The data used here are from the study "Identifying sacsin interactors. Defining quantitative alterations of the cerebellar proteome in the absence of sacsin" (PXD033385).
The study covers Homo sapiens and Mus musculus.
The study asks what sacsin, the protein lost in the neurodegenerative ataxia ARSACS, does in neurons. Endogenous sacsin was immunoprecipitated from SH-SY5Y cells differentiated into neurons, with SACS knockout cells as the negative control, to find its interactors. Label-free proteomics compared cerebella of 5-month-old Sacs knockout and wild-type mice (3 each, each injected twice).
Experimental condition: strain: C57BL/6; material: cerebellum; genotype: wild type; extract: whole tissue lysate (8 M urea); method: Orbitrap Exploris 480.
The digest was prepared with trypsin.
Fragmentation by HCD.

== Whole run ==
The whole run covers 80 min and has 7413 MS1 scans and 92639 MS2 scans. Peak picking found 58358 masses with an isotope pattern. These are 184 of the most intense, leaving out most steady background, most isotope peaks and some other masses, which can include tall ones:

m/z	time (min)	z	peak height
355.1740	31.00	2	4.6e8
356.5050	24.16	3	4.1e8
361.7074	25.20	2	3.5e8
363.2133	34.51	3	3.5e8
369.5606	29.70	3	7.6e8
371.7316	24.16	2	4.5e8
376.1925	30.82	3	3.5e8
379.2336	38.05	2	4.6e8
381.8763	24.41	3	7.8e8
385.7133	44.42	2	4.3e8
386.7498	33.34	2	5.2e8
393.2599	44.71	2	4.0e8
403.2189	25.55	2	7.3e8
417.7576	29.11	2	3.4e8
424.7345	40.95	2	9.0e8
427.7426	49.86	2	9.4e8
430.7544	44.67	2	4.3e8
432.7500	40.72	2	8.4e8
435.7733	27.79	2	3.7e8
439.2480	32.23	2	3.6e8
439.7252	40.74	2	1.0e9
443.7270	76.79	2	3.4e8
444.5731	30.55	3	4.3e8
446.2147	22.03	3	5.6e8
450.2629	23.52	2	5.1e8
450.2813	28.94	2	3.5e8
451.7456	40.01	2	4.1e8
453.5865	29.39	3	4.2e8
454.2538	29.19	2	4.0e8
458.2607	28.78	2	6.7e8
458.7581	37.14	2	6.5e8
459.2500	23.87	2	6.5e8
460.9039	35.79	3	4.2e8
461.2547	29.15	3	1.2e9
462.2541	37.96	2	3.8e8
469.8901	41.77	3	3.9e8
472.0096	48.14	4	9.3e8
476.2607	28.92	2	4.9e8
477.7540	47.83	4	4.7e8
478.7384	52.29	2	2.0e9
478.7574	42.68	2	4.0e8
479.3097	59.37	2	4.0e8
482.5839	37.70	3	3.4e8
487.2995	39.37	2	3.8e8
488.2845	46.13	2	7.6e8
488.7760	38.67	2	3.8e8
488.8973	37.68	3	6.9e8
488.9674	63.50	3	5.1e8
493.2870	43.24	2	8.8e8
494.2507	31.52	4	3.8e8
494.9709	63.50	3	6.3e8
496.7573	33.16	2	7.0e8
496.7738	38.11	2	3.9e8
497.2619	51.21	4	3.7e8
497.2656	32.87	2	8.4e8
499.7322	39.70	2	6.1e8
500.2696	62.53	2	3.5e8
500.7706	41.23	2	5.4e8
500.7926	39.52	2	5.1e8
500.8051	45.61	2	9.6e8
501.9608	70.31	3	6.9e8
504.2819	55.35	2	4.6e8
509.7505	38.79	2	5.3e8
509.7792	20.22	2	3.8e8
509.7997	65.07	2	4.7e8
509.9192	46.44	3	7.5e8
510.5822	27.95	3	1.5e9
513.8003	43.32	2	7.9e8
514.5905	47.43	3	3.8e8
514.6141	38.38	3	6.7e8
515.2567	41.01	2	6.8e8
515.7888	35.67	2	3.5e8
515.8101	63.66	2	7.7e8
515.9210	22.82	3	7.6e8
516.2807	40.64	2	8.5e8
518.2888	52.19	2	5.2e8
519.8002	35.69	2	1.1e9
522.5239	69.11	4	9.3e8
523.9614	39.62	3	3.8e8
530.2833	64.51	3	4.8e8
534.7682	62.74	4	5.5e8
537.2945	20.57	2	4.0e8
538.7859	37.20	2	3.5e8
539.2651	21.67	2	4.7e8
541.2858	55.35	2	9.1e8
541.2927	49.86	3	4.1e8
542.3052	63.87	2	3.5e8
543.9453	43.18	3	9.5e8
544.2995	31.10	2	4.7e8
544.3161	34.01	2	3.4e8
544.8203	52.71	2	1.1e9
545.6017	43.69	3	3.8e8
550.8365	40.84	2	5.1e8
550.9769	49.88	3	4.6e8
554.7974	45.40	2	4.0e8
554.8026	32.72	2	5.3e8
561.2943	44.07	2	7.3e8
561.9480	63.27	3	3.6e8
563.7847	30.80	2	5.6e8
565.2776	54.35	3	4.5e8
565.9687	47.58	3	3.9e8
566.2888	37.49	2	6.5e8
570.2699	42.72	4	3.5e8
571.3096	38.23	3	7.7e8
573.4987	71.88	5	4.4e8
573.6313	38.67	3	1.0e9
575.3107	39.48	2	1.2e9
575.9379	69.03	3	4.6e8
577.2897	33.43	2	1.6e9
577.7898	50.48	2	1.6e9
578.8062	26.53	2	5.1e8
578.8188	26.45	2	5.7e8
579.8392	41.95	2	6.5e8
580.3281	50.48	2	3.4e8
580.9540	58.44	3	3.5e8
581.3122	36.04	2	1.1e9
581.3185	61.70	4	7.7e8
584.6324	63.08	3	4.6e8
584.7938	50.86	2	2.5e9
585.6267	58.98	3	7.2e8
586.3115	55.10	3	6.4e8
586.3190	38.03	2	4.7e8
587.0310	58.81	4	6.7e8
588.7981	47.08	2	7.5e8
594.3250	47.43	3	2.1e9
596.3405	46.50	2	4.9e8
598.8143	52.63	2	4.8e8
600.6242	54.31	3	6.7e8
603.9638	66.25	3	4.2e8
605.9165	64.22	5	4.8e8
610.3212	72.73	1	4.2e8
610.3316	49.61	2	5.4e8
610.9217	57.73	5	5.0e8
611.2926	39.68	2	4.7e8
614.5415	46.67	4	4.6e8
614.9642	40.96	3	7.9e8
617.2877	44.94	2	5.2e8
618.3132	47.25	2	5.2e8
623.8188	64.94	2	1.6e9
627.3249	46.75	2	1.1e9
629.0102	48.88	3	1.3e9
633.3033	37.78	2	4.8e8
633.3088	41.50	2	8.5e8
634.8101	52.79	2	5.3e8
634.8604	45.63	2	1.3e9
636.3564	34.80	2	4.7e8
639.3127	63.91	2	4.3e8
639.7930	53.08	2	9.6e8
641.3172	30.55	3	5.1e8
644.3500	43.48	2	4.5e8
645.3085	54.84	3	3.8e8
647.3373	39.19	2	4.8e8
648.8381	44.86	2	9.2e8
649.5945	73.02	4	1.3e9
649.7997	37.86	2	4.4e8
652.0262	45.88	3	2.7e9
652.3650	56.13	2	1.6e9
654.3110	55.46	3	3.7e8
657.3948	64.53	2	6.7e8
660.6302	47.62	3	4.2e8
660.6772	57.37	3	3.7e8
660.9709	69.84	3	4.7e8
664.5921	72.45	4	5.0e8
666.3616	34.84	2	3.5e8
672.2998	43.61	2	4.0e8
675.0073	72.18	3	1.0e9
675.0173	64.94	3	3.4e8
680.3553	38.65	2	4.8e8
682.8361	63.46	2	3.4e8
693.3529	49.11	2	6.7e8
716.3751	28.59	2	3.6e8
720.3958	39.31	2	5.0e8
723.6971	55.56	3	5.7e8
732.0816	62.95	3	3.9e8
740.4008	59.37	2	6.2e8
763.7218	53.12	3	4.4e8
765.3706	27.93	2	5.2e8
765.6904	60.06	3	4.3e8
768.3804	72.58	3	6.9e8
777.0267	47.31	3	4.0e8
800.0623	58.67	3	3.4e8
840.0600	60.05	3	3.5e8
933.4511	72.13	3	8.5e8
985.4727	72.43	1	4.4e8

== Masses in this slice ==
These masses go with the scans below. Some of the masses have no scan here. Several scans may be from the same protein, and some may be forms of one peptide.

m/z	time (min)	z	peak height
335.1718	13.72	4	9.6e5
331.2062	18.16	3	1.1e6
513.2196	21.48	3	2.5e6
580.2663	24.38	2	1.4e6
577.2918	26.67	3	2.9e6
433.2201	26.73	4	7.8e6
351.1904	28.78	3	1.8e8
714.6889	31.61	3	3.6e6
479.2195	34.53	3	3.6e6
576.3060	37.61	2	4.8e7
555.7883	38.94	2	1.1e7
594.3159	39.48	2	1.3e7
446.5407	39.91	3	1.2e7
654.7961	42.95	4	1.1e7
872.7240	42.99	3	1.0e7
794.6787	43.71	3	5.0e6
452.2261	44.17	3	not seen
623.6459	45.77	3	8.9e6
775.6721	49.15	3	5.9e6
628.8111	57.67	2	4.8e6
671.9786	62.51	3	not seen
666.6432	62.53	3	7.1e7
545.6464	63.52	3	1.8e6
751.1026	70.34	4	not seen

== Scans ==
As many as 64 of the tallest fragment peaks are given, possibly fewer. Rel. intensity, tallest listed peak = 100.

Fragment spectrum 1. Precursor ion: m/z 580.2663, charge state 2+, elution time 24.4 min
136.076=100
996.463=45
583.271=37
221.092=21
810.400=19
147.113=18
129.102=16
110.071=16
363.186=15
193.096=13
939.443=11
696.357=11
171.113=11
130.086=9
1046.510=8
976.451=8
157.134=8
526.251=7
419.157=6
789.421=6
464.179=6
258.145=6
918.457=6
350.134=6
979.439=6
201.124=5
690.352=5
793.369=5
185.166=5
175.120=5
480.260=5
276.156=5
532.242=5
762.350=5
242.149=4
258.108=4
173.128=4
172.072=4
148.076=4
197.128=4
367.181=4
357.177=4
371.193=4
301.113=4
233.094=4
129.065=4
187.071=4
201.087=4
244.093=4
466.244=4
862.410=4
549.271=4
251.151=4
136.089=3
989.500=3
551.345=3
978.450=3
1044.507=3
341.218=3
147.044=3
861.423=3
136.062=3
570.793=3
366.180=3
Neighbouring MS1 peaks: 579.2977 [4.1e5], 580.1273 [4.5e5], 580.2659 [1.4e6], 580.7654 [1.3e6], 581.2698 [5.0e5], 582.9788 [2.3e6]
Top hit: YGENIGYSEK
Match probability: 0.99
Close rivals: n/a
Interpreted peaks:
129.102  y1-H2O
130.086  y1-NH3
136.076  Imm-Y
147.113  y1
171.113  IG internal
187.071  GE internal
193.096  a2
221.092  b2
244.093  EN internal
258.145  y2-H2O
276.156  y2
301.113  GEN internal
350.134  b3
357.177  ENI internal
363.186  y3
464.179  b4
526.251  y4
583.271  y5
696.357  y6
793.369  y7-NH3
810.400  y7
939.443  y8
978.450  y9-H2O
979.439  y9-NH3
996.463  y9

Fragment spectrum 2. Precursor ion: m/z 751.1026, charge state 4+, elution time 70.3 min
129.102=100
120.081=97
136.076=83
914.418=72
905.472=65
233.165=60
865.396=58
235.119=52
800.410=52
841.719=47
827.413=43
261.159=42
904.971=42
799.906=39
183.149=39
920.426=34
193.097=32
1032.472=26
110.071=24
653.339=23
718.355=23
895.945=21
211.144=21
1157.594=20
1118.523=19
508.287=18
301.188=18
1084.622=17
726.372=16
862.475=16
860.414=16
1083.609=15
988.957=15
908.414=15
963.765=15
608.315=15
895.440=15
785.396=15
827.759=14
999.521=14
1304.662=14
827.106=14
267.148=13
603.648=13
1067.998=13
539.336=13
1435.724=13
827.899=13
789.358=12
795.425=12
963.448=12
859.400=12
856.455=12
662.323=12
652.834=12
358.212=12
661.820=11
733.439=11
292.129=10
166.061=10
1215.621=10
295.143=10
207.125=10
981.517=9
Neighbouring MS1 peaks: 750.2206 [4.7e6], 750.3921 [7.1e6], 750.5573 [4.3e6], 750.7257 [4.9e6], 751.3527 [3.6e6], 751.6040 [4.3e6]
Top hit: IFFAGTETASHWSGYMEGAVEAGERAAR
Match probability: 0.90
Close rivals: n/a
Interpreted peaks:
110.071  Imm-H
120.081  Imm-F
136.076  Imm-Y
233.165  a2
261.159  b2
608.315  y12 2+
841.719  y24 3+
865.396  y25 3+
914.418  y26 3+
920.426  y17 2+
963.448  y27 3+
988.957  y18 2+
1032.472  y19 2+
1067.998  y20 2+
1118.523  y21 2+
1215.621  y12

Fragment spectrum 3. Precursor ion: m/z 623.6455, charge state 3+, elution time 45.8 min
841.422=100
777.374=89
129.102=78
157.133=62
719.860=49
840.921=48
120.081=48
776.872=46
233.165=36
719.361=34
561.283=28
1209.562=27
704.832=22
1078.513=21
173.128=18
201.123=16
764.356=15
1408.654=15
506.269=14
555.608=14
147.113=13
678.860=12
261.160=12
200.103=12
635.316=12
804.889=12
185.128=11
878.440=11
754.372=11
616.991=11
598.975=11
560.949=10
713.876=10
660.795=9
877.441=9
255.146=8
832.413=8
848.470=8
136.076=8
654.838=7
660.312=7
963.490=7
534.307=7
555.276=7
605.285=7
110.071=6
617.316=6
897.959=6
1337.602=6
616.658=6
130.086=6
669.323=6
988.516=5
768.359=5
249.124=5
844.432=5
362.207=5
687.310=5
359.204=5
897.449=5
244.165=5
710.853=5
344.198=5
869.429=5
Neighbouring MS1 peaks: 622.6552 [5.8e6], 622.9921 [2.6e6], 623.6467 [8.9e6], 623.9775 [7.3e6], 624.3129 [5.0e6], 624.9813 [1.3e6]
Top hit: IFTVAQMDDNSIQMKK
Match probability: 0.99
Close rivals: n/a
Interpreted peaks:
120.081  Imm-F
129.102  y1-H2O
130.086  y1-NH3
147.113  y1
233.165  a2
261.160  b2
344.198  b3-H2O
359.204  y6-NH3 2+
362.207  b3
534.307  y4
605.285  y10 2+
660.312  y11-H2O 2+
660.795  y11-NH3 2+
704.832  y12 2+
754.372  y13 2+
804.889  y14 2+
848.470  y7
869.429  y15-H2O 2+
963.490  y8
1078.513  y9
1209.562  y10
1408.654  y12

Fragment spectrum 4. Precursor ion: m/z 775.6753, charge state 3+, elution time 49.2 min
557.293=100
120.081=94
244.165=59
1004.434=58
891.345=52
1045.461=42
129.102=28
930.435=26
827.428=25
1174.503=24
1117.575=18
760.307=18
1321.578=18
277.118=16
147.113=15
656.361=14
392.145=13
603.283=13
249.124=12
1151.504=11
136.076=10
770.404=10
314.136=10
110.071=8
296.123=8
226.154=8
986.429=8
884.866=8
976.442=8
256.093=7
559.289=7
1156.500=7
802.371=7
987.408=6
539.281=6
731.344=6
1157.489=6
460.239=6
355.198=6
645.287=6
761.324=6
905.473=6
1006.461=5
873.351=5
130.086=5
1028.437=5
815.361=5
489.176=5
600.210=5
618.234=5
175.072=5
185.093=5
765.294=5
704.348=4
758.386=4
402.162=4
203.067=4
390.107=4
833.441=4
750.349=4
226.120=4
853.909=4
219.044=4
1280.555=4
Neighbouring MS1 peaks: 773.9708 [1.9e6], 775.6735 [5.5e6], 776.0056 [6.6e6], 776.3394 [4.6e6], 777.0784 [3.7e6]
Top hit: DSAQKDDMIFEDCGNVPSEPK
Match probability: 0.90
Close rivals: n/a
Interpreted peaks:
120.081  Imm-F
129.102  y1-H2O
130.086  y1-NH3
147.113  y1
175.072  a2
185.093  PS internal
203.067  b2
219.044  DC internal
226.154  y2-H2O
244.165  y2
249.124  FE-CO internal
256.093  b3-H2O
277.118  FE internal
314.136  b6-H2O 2+
355.198  y3-H2O
390.107  DCGN internal
392.145  FED internal
402.162  b4
460.239  y4
539.281  y5-H2O
557.293  y5
645.287  b6
656.361  y6
760.307  b7
770.404  y7
827.428  y8
884.866  b16 2+
891.345  b8
930.435  y9
976.442  a9
986.429  b9-H2O
987.408  b9-NH3
1004.434  b9
1028.437  y10-NH3
1045.461  y10
1151.504  b10
1156.500  y11-H2O
1174.503  y11
1280.555  b11
1321.578  y12

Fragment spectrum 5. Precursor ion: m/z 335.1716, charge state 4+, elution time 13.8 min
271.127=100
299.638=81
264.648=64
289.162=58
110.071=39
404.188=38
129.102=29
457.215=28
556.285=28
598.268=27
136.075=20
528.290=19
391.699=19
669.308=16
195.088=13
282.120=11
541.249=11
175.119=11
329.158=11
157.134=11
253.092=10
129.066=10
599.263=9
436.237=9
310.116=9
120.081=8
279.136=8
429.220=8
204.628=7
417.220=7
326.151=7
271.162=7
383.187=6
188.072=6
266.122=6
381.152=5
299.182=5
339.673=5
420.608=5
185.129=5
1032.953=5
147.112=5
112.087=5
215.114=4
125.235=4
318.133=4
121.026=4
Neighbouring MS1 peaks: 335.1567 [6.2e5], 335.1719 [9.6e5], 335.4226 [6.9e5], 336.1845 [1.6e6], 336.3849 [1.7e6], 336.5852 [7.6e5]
Top hit: GDRAGVLAGHDNR
Match probability: 0.99
Close rivals: n/a
Interpreted peaks:
110.071  Imm-H
112.087  Imm-R-NH3
129.066  AG internal
157.134  LA-CO internal
175.119  y1
185.129  LA internal
195.088  GH internal
253.092  HD internal
271.127  y4 2+
289.162  y2
299.638  y5 2+
310.116  GHD internal
326.151  y6-H2O 2+
329.158  b3
381.152  AGHD internal
383.187  y7-NH3 2+
391.699  y7 2+
404.188  y3
429.220  a5
457.215  b5
528.290  a6
541.249  y4
556.285  b6
598.268  y5
669.308  y6

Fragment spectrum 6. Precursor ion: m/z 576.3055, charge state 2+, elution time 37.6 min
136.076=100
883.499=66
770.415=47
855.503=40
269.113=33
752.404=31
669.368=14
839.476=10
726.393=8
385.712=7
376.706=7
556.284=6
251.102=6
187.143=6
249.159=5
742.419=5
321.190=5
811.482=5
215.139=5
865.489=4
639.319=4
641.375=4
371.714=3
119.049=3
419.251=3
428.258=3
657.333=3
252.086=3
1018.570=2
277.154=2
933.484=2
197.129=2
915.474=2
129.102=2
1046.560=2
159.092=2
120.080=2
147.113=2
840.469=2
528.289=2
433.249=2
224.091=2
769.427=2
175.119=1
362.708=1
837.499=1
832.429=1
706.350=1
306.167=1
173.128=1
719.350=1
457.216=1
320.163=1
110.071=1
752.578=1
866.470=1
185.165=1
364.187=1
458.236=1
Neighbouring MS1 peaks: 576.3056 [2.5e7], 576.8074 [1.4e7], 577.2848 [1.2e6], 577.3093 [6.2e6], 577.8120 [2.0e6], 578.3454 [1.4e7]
Top hit: GGGREVITIYS
Match probability: 0.99
Close rivals: n/a
Interpreted peaks:
136.076  Imm-Y
187.143  IT-CO internal
197.129  IT-H2O internal
215.139  IT internal
249.159  IY-CO internal
251.102  y2-H2O
269.113  y2
277.154  IY internal
364.187  y3-H2O
376.706  b8-H2O 2+
385.712  b8 2+
433.249  b9-H2O 2+
457.216  b5
528.289  a6
556.284  b6
641.375  a7
669.368  b7
742.419  a8
752.404  b8-H2O
770.415  b8
855.503  a9
865.489  b9-H2O
866.470  b9-NH3
883.499  b9
1018.570  a10
1046.560  b10

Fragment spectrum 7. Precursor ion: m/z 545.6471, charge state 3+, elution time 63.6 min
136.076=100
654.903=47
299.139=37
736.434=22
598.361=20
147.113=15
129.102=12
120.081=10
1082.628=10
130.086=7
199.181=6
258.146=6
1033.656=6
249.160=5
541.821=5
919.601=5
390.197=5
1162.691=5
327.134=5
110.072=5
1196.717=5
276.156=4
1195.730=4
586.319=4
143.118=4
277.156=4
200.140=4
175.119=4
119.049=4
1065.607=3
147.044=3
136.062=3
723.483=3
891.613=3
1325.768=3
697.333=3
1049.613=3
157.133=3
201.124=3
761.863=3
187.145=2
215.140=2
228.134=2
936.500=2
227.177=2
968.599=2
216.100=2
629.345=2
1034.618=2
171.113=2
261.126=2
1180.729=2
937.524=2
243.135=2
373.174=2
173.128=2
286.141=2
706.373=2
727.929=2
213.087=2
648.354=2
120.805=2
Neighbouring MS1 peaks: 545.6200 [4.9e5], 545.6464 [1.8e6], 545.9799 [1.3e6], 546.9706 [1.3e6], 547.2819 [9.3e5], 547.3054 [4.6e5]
Top hit: YYLLNIRLPVNEK
Match probability: 0.99
Close rivals: n/a
Interpreted peaks:
129.102  y1-H2O
130.086  y1-NH3
136.076  Imm-Y
147.113  y1
199.181  LL-CO internal
200.140  LN-CO internal
227.177  LL internal
228.134  LN internal
249.160  YL-CO internal
258.146  y2-H2O
276.156  y2
277.156  YL internal
299.139  a2
327.134  b2
373.174  y3-NH3
390.197  y3
541.821  y9 2+
586.319  y5
598.361  y10 2+
654.903  y11 2+
736.434  y12 2+
1049.613  b8
1065.607  y9-NH3
1082.628  y9

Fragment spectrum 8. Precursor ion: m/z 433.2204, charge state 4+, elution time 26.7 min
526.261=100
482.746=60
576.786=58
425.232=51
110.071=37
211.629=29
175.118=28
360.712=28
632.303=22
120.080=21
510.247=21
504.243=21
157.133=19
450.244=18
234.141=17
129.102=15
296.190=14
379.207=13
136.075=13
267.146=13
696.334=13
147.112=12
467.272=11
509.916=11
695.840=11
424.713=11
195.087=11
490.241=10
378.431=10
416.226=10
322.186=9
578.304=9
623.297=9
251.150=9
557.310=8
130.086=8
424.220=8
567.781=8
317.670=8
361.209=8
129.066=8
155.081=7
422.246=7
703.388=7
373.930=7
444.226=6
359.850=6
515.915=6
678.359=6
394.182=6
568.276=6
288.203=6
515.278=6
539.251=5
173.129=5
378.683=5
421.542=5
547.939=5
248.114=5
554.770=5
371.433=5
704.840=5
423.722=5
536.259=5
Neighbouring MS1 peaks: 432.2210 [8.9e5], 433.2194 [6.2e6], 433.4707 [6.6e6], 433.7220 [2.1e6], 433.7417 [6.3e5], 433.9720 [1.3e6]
Top hit: ALHGAQTSDEERFLR
Match probability: 0.99
Close rivals: n/a
Interpreted peaks:
110.071  Imm-H
120.080  Imm-F
129.066  GA internal
157.133  a2
175.118  y1
195.087  HG internal
251.150  LH internal
288.203  y2
296.190  y4 2+
322.186  b3
360.712  y5 2+
379.207  b4
394.182  HGAQ internal
416.226  y6-H2O 2+
425.232  y6 2+
450.244  b5
482.746  y7 2+
515.915  y13 3+
526.261  y8 2+
567.781  y9-H2O 2+
568.276  y9-NH3 2+
576.786  y9 2+
578.304  b6
632.303  y10-NH3 2+
695.840  y12-H2O 2+
696.334  y12-NH3 2+
703.388  y5-NH3
704.840  y12 2+

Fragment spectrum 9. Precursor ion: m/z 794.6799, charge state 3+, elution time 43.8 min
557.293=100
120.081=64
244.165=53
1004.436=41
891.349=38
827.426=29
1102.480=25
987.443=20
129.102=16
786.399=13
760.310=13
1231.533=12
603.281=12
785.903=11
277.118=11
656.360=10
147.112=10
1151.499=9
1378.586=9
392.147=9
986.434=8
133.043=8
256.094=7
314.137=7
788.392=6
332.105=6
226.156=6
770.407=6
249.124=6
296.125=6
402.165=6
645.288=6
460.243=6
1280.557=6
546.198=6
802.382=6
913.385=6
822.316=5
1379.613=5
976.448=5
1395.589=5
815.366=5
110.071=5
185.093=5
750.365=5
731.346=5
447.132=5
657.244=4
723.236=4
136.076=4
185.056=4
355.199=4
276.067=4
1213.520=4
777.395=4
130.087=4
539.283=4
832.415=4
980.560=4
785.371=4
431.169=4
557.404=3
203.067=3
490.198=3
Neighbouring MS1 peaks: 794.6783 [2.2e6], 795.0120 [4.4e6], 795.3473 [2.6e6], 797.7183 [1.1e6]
Relative to scan 4, the neutral mass is about 57.01 Da heavier. The peaks in common include that scan's b11, y1, y2, y4, y5, y6, y7 and y8. Moved by the same mass, divided by the ion's charge: scan 4's b16 2+ to 913.385, y9 to 987.443, y10 to 1102.480, y11 to 1231.533, y12 to 1378.586.
Top hit: DSAQKDDMIFEDC[+57.0215]GNVPSEPK
Match probability: 0.99
Close rivals: n/a
Interpreted peaks:
120.081  Imm-F
129.102  y1-H2O
130.087  y1-NH3
133.043  Imm-C(cam)
147.112  y1
185.056  b2-H2O
185.093  PS internal
203.067  b2
226.156  y2-H2O
244.165  y2
249.124  FE-CO internal
256.094  b3-H2O
276.067  DC[+57.0215] internal
277.118  FE internal
314.137  b6-H2O 2+
332.105  C[+57.0215]GN internal
355.199  y3-H2O
392.147  FED internal
402.165  b4
431.169  C[+57.0215]GNV internal
447.132  DC[+57.0215]GN internal
460.243  y4
490.198  KDDM internal
539.283  y5-H2O
557.293  y5
645.288  b6
656.360  y6
760.310  b7
770.407  y7
827.426  y8
891.349  b8
913.385  b16 2+
986.434  b9-H2O
987.443  y9
1004.436  b9
1102.480  y10
1151.499  b10
1213.520  y11-H2O
1231.533  y11
1280.557  b11
1378.586  y12
1395.589  b12

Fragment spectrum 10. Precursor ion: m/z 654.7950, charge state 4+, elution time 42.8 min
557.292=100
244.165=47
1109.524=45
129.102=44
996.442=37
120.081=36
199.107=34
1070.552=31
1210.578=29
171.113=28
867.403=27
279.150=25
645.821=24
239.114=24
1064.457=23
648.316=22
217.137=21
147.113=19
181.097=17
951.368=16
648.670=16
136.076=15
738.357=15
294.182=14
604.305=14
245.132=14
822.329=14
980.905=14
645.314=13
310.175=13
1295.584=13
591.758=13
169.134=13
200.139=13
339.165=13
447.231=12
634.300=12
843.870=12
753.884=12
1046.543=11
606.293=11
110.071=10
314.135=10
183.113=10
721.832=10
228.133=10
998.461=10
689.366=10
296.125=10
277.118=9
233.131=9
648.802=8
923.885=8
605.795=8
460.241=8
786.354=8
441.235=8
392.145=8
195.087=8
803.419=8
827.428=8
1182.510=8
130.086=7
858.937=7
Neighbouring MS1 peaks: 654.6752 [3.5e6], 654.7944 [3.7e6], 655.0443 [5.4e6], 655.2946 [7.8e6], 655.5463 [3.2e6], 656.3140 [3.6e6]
Compared with scan 9, the neutral mass is about 234.13 Da heavier. The peaks in common include scan 9's y1, y2, y4, y5 and y8.
Top hit: YKDSAQKDDMIFEDCGNVPSEPK
Match probability: 0.99
Close rivals: n/a
Interpreted peaks:
120.081  Imm-F
129.102  y1-H2O
130.086  y1-NH3
136.076  Imm-Y
147.113  y1
244.165  y2
279.150  y5 2+
296.125  PSE-H2O internal
314.135  PSE internal
392.145  FED internal
460.241  y4
557.292  y5
591.758  b10 2+
721.832  b12 2+
786.354  b13 2+
827.428  y8
843.870  b14 2+
923.885  b16 2+
980.905  b17 2+
1182.510  b10
1295.584  b11

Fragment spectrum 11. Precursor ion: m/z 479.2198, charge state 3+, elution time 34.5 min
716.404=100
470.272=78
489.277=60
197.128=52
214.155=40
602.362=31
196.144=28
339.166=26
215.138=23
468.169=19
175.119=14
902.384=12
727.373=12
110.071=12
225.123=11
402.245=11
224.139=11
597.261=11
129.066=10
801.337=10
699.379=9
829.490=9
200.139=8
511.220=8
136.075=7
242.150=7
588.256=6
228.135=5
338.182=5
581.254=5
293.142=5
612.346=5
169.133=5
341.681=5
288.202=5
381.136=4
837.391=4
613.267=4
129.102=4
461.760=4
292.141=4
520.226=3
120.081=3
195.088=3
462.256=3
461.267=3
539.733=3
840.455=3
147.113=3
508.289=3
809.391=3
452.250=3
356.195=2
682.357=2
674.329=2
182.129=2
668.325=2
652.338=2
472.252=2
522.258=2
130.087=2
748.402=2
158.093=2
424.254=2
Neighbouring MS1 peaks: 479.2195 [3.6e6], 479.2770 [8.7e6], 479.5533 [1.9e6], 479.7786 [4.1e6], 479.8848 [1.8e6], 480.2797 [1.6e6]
Top hit: ELPGHTGYLSCCR
Match probability: 0.99
Close rivals: n/a
Interpreted peaks:
110.071  Imm-H
136.075  Imm-Y
158.093  y1-NH3
175.119  y1
215.138  a2
225.123  b2-H2O
292.141  PGH internal
381.136  y3
468.169  y4
511.220  y9-H2O 2+
520.226  y9 2+
539.733  y10-H2O 2+
581.254  y5
588.256  y11-H2O 2+
597.261  y11 2+
674.329  b7-H2O
801.337  y7
837.391  b8-H2O
902.384  y8

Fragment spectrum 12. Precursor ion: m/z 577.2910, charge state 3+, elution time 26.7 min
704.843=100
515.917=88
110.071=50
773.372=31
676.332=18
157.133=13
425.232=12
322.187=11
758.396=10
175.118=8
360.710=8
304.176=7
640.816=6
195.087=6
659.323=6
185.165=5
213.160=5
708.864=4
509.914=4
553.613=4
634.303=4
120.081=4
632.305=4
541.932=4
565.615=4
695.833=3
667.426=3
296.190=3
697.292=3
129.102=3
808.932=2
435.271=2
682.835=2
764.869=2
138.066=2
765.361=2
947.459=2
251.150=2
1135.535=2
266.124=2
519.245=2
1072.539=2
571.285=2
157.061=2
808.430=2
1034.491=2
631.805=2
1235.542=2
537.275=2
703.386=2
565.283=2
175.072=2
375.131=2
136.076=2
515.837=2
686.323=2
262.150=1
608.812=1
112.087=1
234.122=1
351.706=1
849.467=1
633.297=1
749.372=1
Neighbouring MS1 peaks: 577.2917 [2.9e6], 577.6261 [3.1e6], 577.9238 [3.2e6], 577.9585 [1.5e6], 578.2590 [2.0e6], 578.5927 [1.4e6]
The same neutral mass as scan 8, at another charge and at about the same time. The peaks in common include scan 8's b3, y1, y4 2+, y5 2+, y6 2+, y12 2+ and y13 3+.
Top hit: ALHGAQTSDEERFLR
Match probability: 0.99
Close rivals: n/a
Interpreted peaks:
110.071  Imm-H
112.087  Imm-R-NH3
120.081  Imm-F
157.133  a2
175.118  y1
195.087  HG internal
251.150  LH internal
266.124  HGA internal
296.190  y4 2+
304.176  b3-H2O
322.187  b3
351.706  y5-H2O 2+
360.710  y5 2+
425.232  y6 2+
435.271  y3
515.917  y13 3+
553.613  y14 3+
571.285  parent-H2O 3+
631.805  y10-H2O 2+
632.305  y10-NH3 2+
640.816  y10 2+
676.332  y11 2+
695.833  y12-H2O 2+
703.386  y5-NH3
704.843  y12 2+
773.372  y13 2+
947.459  y7-NH3
1034.491  y8-NH3
1135.535  y9-NH3

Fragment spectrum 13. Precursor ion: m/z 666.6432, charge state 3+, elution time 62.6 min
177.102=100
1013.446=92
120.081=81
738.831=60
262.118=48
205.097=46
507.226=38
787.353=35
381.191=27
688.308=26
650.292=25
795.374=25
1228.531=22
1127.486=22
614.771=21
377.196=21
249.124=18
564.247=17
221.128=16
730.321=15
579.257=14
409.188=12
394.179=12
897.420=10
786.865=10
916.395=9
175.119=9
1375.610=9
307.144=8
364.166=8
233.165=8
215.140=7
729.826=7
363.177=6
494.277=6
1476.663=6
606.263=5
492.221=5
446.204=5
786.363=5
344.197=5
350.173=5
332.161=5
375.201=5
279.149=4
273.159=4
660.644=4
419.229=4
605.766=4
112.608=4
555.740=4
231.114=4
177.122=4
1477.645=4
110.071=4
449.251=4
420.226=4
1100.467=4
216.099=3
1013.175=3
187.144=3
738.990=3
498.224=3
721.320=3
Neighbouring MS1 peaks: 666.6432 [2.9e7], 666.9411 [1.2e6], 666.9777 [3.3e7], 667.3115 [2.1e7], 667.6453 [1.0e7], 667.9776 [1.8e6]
Top hit: GFGFITFTNPEHASDAMR
Match probability: 0.99
Close rivals: n/a
Interpreted peaks:
110.071  Imm-H
120.081  Imm-F
175.119  y1
177.102  a2
187.144  IT-CO internal
205.097  b2
215.140  IT internal
216.099  TN internal
221.128  TF-CO internal
231.114  TF-H2O internal
249.124  TF internal
262.118  b3
332.161  TFT-H2O internal
350.173  TFT internal
377.196  y3
381.191  a4
394.179  y7 2+
409.188  b4
419.229  GFIT internal
492.221  y4
498.224  y9-H2O 2+
507.226  y9 2+
555.740  y10-NH3 2+
564.247  y10 2+
579.257  y5
605.766  y11-H2O 2+
606.263  y11-NH3 2+
614.771  y11 2+
650.292  y6
660.644  parent-H2O 3+
688.308  y12 2+
729.826  y13-H2O 2+
730.321  y13-NH3 2+
738.831  y13 2+
786.363  y14-H2O 2+
786.865  y14-NH3 2+
787.353  y7
795.374  y14 2+
897.420  y16 2+
916.395  y8
1013.446  y9
1127.486  y10
1228.531  y11
1375.610  y12
1476.663  y13

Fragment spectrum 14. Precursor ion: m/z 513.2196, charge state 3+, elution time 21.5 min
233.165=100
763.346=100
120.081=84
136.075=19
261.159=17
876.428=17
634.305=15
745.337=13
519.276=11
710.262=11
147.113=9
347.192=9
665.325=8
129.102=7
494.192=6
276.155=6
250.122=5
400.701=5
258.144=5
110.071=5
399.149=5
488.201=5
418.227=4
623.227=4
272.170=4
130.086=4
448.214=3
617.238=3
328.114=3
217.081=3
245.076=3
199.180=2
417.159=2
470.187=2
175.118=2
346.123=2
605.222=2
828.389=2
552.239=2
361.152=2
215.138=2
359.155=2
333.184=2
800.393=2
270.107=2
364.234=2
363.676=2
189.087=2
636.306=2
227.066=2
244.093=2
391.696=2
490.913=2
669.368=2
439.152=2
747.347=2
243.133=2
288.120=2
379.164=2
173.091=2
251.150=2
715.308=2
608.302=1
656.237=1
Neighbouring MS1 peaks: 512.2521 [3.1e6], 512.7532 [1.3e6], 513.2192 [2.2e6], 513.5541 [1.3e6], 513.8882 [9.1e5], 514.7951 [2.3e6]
Top hit: IIHEDGYSEDECK
Match probability: 0.99
Close rivals: n/a
Interpreted peaks:
110.071  Imm-H
129.102  y1-H2O
130.086  y1-NH3
136.075  Imm-Y
147.113  y1
199.180  a2
250.122  y2
361.152  y3-H2O
364.234  b3
379.164  y3
494.192  y4
605.222  y5-H2O
608.302  b5
623.227  y5
656.237  y11 2+
665.325  b6
710.262  y6
800.393  a7
828.389  b7

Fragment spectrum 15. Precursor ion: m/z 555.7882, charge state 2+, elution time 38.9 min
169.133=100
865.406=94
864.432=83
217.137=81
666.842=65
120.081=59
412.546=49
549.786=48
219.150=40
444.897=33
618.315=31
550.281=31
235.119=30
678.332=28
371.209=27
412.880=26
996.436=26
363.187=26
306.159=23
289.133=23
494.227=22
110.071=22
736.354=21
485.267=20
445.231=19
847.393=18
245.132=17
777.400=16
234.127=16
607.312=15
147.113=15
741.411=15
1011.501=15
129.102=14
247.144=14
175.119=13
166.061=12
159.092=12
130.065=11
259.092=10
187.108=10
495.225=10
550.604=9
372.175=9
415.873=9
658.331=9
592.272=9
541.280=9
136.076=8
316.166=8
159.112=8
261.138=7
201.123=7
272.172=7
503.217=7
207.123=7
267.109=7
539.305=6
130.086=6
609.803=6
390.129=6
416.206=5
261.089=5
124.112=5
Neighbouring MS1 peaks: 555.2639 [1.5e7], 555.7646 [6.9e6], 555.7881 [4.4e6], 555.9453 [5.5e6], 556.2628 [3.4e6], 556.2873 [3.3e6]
Top hit: VFSVNNFQR
Match probability: 0.99
Close rivals: n/a
Interpreted peaks:
120.081  Imm-F
175.119  y1
219.150  a2
247.144  b2
316.166  b3-H2O
678.332  y5
777.400  y6
864.432  y7
1011.501  y8
Probably mixed in: LMEEIMSEK [z=2] - y1 147.113, b2 245.132, y3 363.187, y4 494.227, b4 503.217, y5 607.312, y6 736.354, y8 996.436

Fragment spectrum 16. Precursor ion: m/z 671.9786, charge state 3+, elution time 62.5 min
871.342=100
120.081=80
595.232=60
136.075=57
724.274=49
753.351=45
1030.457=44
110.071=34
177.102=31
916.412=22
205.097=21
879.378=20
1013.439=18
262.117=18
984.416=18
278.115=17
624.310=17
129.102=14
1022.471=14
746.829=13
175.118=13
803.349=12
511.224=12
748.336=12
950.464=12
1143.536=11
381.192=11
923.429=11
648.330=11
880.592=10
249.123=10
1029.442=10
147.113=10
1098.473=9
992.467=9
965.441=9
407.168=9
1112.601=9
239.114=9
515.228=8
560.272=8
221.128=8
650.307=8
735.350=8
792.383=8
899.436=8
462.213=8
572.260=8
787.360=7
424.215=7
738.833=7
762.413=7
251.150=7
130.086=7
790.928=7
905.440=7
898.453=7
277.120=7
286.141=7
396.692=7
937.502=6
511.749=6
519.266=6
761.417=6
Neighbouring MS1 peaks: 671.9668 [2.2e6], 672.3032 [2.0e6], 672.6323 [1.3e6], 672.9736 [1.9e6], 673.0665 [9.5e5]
Top hit: GFGFITFTNPEHASDAM[+15.9949]R
Match probability: 0.35
Close rivals: AHEHIFGMVLMNDWSAR - 0.35; GFGFITFTNPEH[+15.9949]ASDAMR - 0.05
Interpreted peaks (top candidate):
110.071  Imm-H
120.081  Imm-F
175.118  y1
177.102  a2
205.097  b2
262.117  b3
515.228  y9 2+
746.829  y13 2+
803.349  y7
965.441  y9-CH4SO
1029.442  y9

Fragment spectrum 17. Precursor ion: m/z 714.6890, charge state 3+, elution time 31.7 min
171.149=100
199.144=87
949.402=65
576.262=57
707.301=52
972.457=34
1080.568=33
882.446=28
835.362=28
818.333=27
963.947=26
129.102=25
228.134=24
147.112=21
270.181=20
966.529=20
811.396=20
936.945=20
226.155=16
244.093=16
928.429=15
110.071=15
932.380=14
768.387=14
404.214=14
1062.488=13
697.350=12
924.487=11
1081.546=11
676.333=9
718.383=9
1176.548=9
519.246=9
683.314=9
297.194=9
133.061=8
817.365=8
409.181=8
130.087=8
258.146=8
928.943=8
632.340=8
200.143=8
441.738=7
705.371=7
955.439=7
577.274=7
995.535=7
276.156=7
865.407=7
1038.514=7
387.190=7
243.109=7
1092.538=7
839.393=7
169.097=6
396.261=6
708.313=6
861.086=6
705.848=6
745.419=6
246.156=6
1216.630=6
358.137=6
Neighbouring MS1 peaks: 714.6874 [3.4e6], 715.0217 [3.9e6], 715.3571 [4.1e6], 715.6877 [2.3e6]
Top hit: VVAPKVENENLNQMGDQEK
Match probability: 0.99
Close rivals: n/a
Interpreted peaks:
129.102  y1-H2O
130.087  y1-NH3
147.112  y1
169.097  AP internal
171.149  a2
199.144  b2
226.155  PK internal
228.134  NL internal
243.109  NQ internal
244.093  EN internal
258.146  y2-H2O
270.181  b3
276.156  y2
297.194  APK internal
358.137  NEN internal
387.190  y3-NH3
396.261  VAPK internal
404.214  y3
409.181  y7-H2O 2+
519.246  y4
576.262  y5
697.350  PKVENE internal
707.301  y6
718.383  b13 2+
818.333  y7-NH3
835.362  y7
928.429  y16-NH3 2+
932.380  y8-NH3
936.945  y16 2+
949.402  y8
963.947  y17-NH3 2+
966.529  b9
972.457  y17 2+
1062.488  y9
1080.568  b10

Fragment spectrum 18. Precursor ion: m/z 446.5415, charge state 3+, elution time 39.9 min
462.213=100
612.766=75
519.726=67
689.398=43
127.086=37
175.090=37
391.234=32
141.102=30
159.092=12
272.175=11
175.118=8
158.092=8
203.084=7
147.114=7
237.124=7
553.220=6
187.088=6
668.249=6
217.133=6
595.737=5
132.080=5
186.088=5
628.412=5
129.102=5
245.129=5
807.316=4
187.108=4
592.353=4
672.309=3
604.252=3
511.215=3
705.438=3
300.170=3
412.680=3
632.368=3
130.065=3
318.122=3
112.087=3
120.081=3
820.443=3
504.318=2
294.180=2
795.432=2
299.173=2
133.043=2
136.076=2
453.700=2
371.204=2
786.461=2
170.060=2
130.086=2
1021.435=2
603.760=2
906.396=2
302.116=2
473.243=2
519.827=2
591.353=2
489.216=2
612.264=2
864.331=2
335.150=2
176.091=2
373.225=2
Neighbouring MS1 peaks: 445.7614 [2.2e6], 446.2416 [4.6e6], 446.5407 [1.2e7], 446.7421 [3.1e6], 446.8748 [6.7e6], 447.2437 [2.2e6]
Top hit: LWDVRDSMC[+57.0215]R
Match probability: 0.95
Close rivals: n/a
Interpreted peaks:
112.087  Imm-R-NH3
133.043  Imm-C(cam)
158.092  y1-NH3
159.092  Imm-W
175.118  y1
272.175  a2
300.170  b2
302.116  WD internal
318.122  y2-NH3
335.150  y2
371.204  DVR internal
412.680  y6 2+
453.700  y7-NH3 2+
462.213  y7 2+
511.215  y8-NH3 2+
519.726  y8 2+
553.220  y4
603.760  y9-H2O 2+
604.252  y9-NH3 2+
612.766  y9 2+
668.249  y5
807.316  y6-NH3
906.396  y7-NH3

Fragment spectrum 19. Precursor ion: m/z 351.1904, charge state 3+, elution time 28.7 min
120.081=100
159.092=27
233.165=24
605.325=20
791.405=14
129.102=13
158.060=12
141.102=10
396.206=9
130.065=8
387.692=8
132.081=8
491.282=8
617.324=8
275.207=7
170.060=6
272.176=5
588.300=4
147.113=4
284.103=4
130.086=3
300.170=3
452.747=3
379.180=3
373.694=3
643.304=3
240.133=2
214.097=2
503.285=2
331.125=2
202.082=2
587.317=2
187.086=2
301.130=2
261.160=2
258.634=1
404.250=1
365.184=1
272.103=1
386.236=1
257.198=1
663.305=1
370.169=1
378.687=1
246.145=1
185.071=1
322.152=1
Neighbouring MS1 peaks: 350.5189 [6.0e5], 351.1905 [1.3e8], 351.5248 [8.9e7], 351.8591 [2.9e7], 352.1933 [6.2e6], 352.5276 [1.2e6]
Top hit: FIWNSEKK
Match probability: 0.99
Close rivals: n/a
Interpreted peaks:
120.081  Imm-F
129.102  y1-H2O
130.086  y1-NH3
147.113  y1
159.092  Imm-W
202.082  NS internal
233.165  a2
246.145  y4 2+
257.198  y2-H2O
261.160  b2
272.176  IW-CO internal
275.207  y2
300.170  IW internal
301.130  WN internal
331.125  NSE internal
386.236  y3-H2O
387.692  y6-NH3 2+
396.206  y6 2+
404.250  y3
452.747  y7 2+
491.282  y4
587.317  y5-H2O
588.300  y5-NH3
605.325  y5
791.405  y6

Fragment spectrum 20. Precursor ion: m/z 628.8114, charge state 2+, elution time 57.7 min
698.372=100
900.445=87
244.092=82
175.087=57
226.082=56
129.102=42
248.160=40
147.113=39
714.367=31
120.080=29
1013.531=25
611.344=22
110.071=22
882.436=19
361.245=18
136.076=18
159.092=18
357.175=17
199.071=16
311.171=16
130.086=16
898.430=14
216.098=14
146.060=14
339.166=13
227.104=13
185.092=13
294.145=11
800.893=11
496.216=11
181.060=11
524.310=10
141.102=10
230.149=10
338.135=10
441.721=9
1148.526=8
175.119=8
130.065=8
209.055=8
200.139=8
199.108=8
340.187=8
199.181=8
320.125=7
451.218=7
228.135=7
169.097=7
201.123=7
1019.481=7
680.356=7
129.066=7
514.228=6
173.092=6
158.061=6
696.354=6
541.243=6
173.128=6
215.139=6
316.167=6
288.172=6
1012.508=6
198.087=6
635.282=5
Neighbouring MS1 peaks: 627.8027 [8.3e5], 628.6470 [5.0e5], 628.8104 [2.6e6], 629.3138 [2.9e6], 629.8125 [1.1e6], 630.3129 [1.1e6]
Top hit: ENLW[+15.9949]SSYLTK
Match probability: 0.75
Close rivals: n/a
Interpreted peaks:
129.102  y1-H2O
130.086  y1-NH3
136.076  Imm-Y
147.113  y1
159.092  Imm-W
200.139  NL-CO internal
215.139  LT internal
216.098  a2
226.082  b2-H2O
228.135  NL internal
230.149  y2-H2O
244.092  b2
248.160  y2
288.172  LW[+15.9949]-CO internal
316.167  LW[+15.9949] internal
320.125  SSY-H2O internal
338.135  SSY internal
339.166  b3-H2O
357.175  b3
361.245  y3
441.721  y7-H2O 2+
451.218  SSYL internal
524.310  y4
541.243  b4-H2O
611.344  y5
680.356  y6-H2O
698.372  y6
882.436  y7-H2O
900.445  y7
1013.531  y8

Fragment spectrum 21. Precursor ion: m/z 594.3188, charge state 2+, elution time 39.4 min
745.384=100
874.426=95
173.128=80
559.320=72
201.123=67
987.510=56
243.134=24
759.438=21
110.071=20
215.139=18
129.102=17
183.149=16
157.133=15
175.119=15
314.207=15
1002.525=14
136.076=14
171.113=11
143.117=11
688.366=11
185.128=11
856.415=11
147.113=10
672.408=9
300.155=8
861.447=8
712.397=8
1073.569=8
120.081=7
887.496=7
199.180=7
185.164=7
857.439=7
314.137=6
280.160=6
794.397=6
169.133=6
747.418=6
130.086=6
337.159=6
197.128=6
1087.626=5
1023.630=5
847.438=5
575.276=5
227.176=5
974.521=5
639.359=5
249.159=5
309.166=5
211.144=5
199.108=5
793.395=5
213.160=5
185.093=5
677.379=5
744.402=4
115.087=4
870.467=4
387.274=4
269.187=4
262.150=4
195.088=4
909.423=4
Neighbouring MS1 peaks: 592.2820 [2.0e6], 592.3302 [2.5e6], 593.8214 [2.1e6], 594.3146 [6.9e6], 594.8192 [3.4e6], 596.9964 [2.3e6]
Top hit: SLLEGEPSISR
Match probability: 0.99
Close rivals: n/a
Interpreted peaks:
173.128  a2
175.119  y1
185.093  PS internal
199.180  LL-CO internal
201.123  b2
215.139  LE-CO internal
227.176  LL internal
243.134  LE internal
262.150  y2
280.160  y5 2+
300.155  LEG internal
314.137  EPS internal
314.207  b3
559.320  y5
688.366  y6
745.384  y7
856.415  y8-H2O
874.426  y8
987.510  y9

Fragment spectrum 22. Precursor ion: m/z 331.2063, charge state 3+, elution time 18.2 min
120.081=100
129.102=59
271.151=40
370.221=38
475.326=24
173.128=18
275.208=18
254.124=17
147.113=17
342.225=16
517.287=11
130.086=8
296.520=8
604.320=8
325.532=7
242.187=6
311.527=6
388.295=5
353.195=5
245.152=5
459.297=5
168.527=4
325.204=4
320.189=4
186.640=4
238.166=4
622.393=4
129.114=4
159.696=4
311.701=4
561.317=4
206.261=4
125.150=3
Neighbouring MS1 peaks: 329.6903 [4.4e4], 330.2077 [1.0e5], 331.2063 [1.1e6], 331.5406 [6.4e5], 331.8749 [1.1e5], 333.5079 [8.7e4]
Top hit: NRVFSLKK
Match probability: 0.99
Close rivals: n/a
Interpreted peaks:
120.081  Imm-F
129.102  y1-H2O
129.114  Imm-R
130.086  y1-NH3
147.113  y1
238.166  y4 2+
242.187  LK internal
254.124  b2-NH3
271.151  b2
275.208  y2
311.701  y5 2+
325.204  parent-H2O 3+
325.532  parent-NH3 3+
342.225  a3
353.195  b3-NH3
370.221  b3
388.295  y3
475.326  y4
517.287  b4
604.320  b5
622.393  y5

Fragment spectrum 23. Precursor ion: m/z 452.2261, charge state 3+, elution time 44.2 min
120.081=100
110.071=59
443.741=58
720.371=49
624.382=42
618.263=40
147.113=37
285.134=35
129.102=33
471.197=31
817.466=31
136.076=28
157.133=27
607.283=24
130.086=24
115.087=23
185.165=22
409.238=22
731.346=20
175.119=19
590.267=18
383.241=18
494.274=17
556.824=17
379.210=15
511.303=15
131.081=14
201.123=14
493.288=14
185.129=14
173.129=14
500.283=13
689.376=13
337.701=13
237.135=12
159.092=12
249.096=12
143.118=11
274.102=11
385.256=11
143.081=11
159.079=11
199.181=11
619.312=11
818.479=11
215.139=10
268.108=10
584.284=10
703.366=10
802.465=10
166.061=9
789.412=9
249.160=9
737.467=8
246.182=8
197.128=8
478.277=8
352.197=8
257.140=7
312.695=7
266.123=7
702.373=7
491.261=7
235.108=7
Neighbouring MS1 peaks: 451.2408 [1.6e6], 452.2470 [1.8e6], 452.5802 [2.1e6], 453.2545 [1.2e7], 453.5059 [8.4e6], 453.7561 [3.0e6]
Top hit: SADYVVTGAWSAK
Match probability: 0.99
Close rivals: n/a
Interpreted peaks:
129.102  y1-H2O
130.086  y1-NH3
131.081  a2
136.076  Imm-Y
147.113  y1
159.079  b2
159.092  Imm-W
201.123  y2-NH3
274.102  b3
491.261  y4
619.312  y6
720.371  y7

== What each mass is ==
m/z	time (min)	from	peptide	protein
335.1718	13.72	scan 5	GDRAGVLAGHDNR	Gnb2 (or a close relative)
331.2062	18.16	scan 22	NRVFSLKK	Gpr158
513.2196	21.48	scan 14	IIHEDGYSEDECK	Gnai3
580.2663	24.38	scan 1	YGENIGYSEK	Atp1b1
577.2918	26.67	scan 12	ALHGAQTSDEERFLR	Slirp
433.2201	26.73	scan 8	ALHGAQTSDEERFLR	Slirp
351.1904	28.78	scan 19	FIWNSEKK	Atp1b1
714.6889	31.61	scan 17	VVAPKVENENLNQMGDQEK	Gpr158
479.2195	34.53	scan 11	ELPGHTGYLSCCR	Gnb2 (or a close relative)
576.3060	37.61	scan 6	GGGREVITIYS	Slc12a5 (or a close relative)
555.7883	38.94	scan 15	VFSVNNFQR	Gpr158
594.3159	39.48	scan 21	SLLEGEPSISR	Gpr158
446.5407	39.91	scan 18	LWDVRDSMC[+57.0215]R	Gnb2
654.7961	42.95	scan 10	YKDSAQKDDMIFEDCGNVPSEPK	Atp1b1
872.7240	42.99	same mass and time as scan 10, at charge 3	YKDSAQKDDMIFEDCGNVPSEPK	Atp1b1
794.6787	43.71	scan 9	DSAQKDDMIFEDC[+57.0215]GNVPSEPK	Atp1b1
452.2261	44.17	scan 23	SADYVVTGAWSAK	Psat1
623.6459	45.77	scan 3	IFTVAQMDDNSIQMKK	Slc12a5 (or a close relative)
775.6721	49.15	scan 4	DSAQKDDMIFEDCGNVPSEPK	Atp1b1
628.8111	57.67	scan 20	ENLW[+15.9949]SSYLTK (uncertain)	Slc12a5, if the peptide is right
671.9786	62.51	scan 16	GFGFITFTNPEHASDAM[+15.9949]R (only a guess)	Rbm3, if the peptide is right
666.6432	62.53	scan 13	GFGFITFTNPEHASDAMR	Rbm3
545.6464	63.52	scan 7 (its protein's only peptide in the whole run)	YYLLNIRLPVNEK	Wls (rests on one peptide)
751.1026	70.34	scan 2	IFFAGTETASHWSGYMEGAVEAGERAAR	Maob

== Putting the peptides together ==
- Scans 1, 4, 9, 10 and 19: 4 peptides of Sodium/potassium-transporting ATPase subunit beta-1 (Atp1b1, P14094). These scans cover residues 15-22, 112-134 and 280-289 of its 304 residues.
- Scans 3 and 6: 2 peptides of Solute carrier family 12 member 5 (Slc12a5, Q91V14). These scans cover residues 881-896 and 1128-1138 of its 1138 residues. Each could also come from a close relative. Scan 20 may belong here too.
- Scans 5, 11 and 18: 3 peptides of Guanine nucleotide-binding protein G(I)/G(S)/G(T) subunit beta-2 (Gnb2, P62880). These scans cover residues 138-150, 210-219 and 302-314 of its 340 residues. 2 of the peptides could also come from a close relative.
- Scans 15, 17, 21 and 22: 4 peptides of Metabotropic glycine receptor (Gpr158, Q8C419). These scans cover residues 163-173, 363-371, 809-816 and 1118-1136 of its 1200 residues.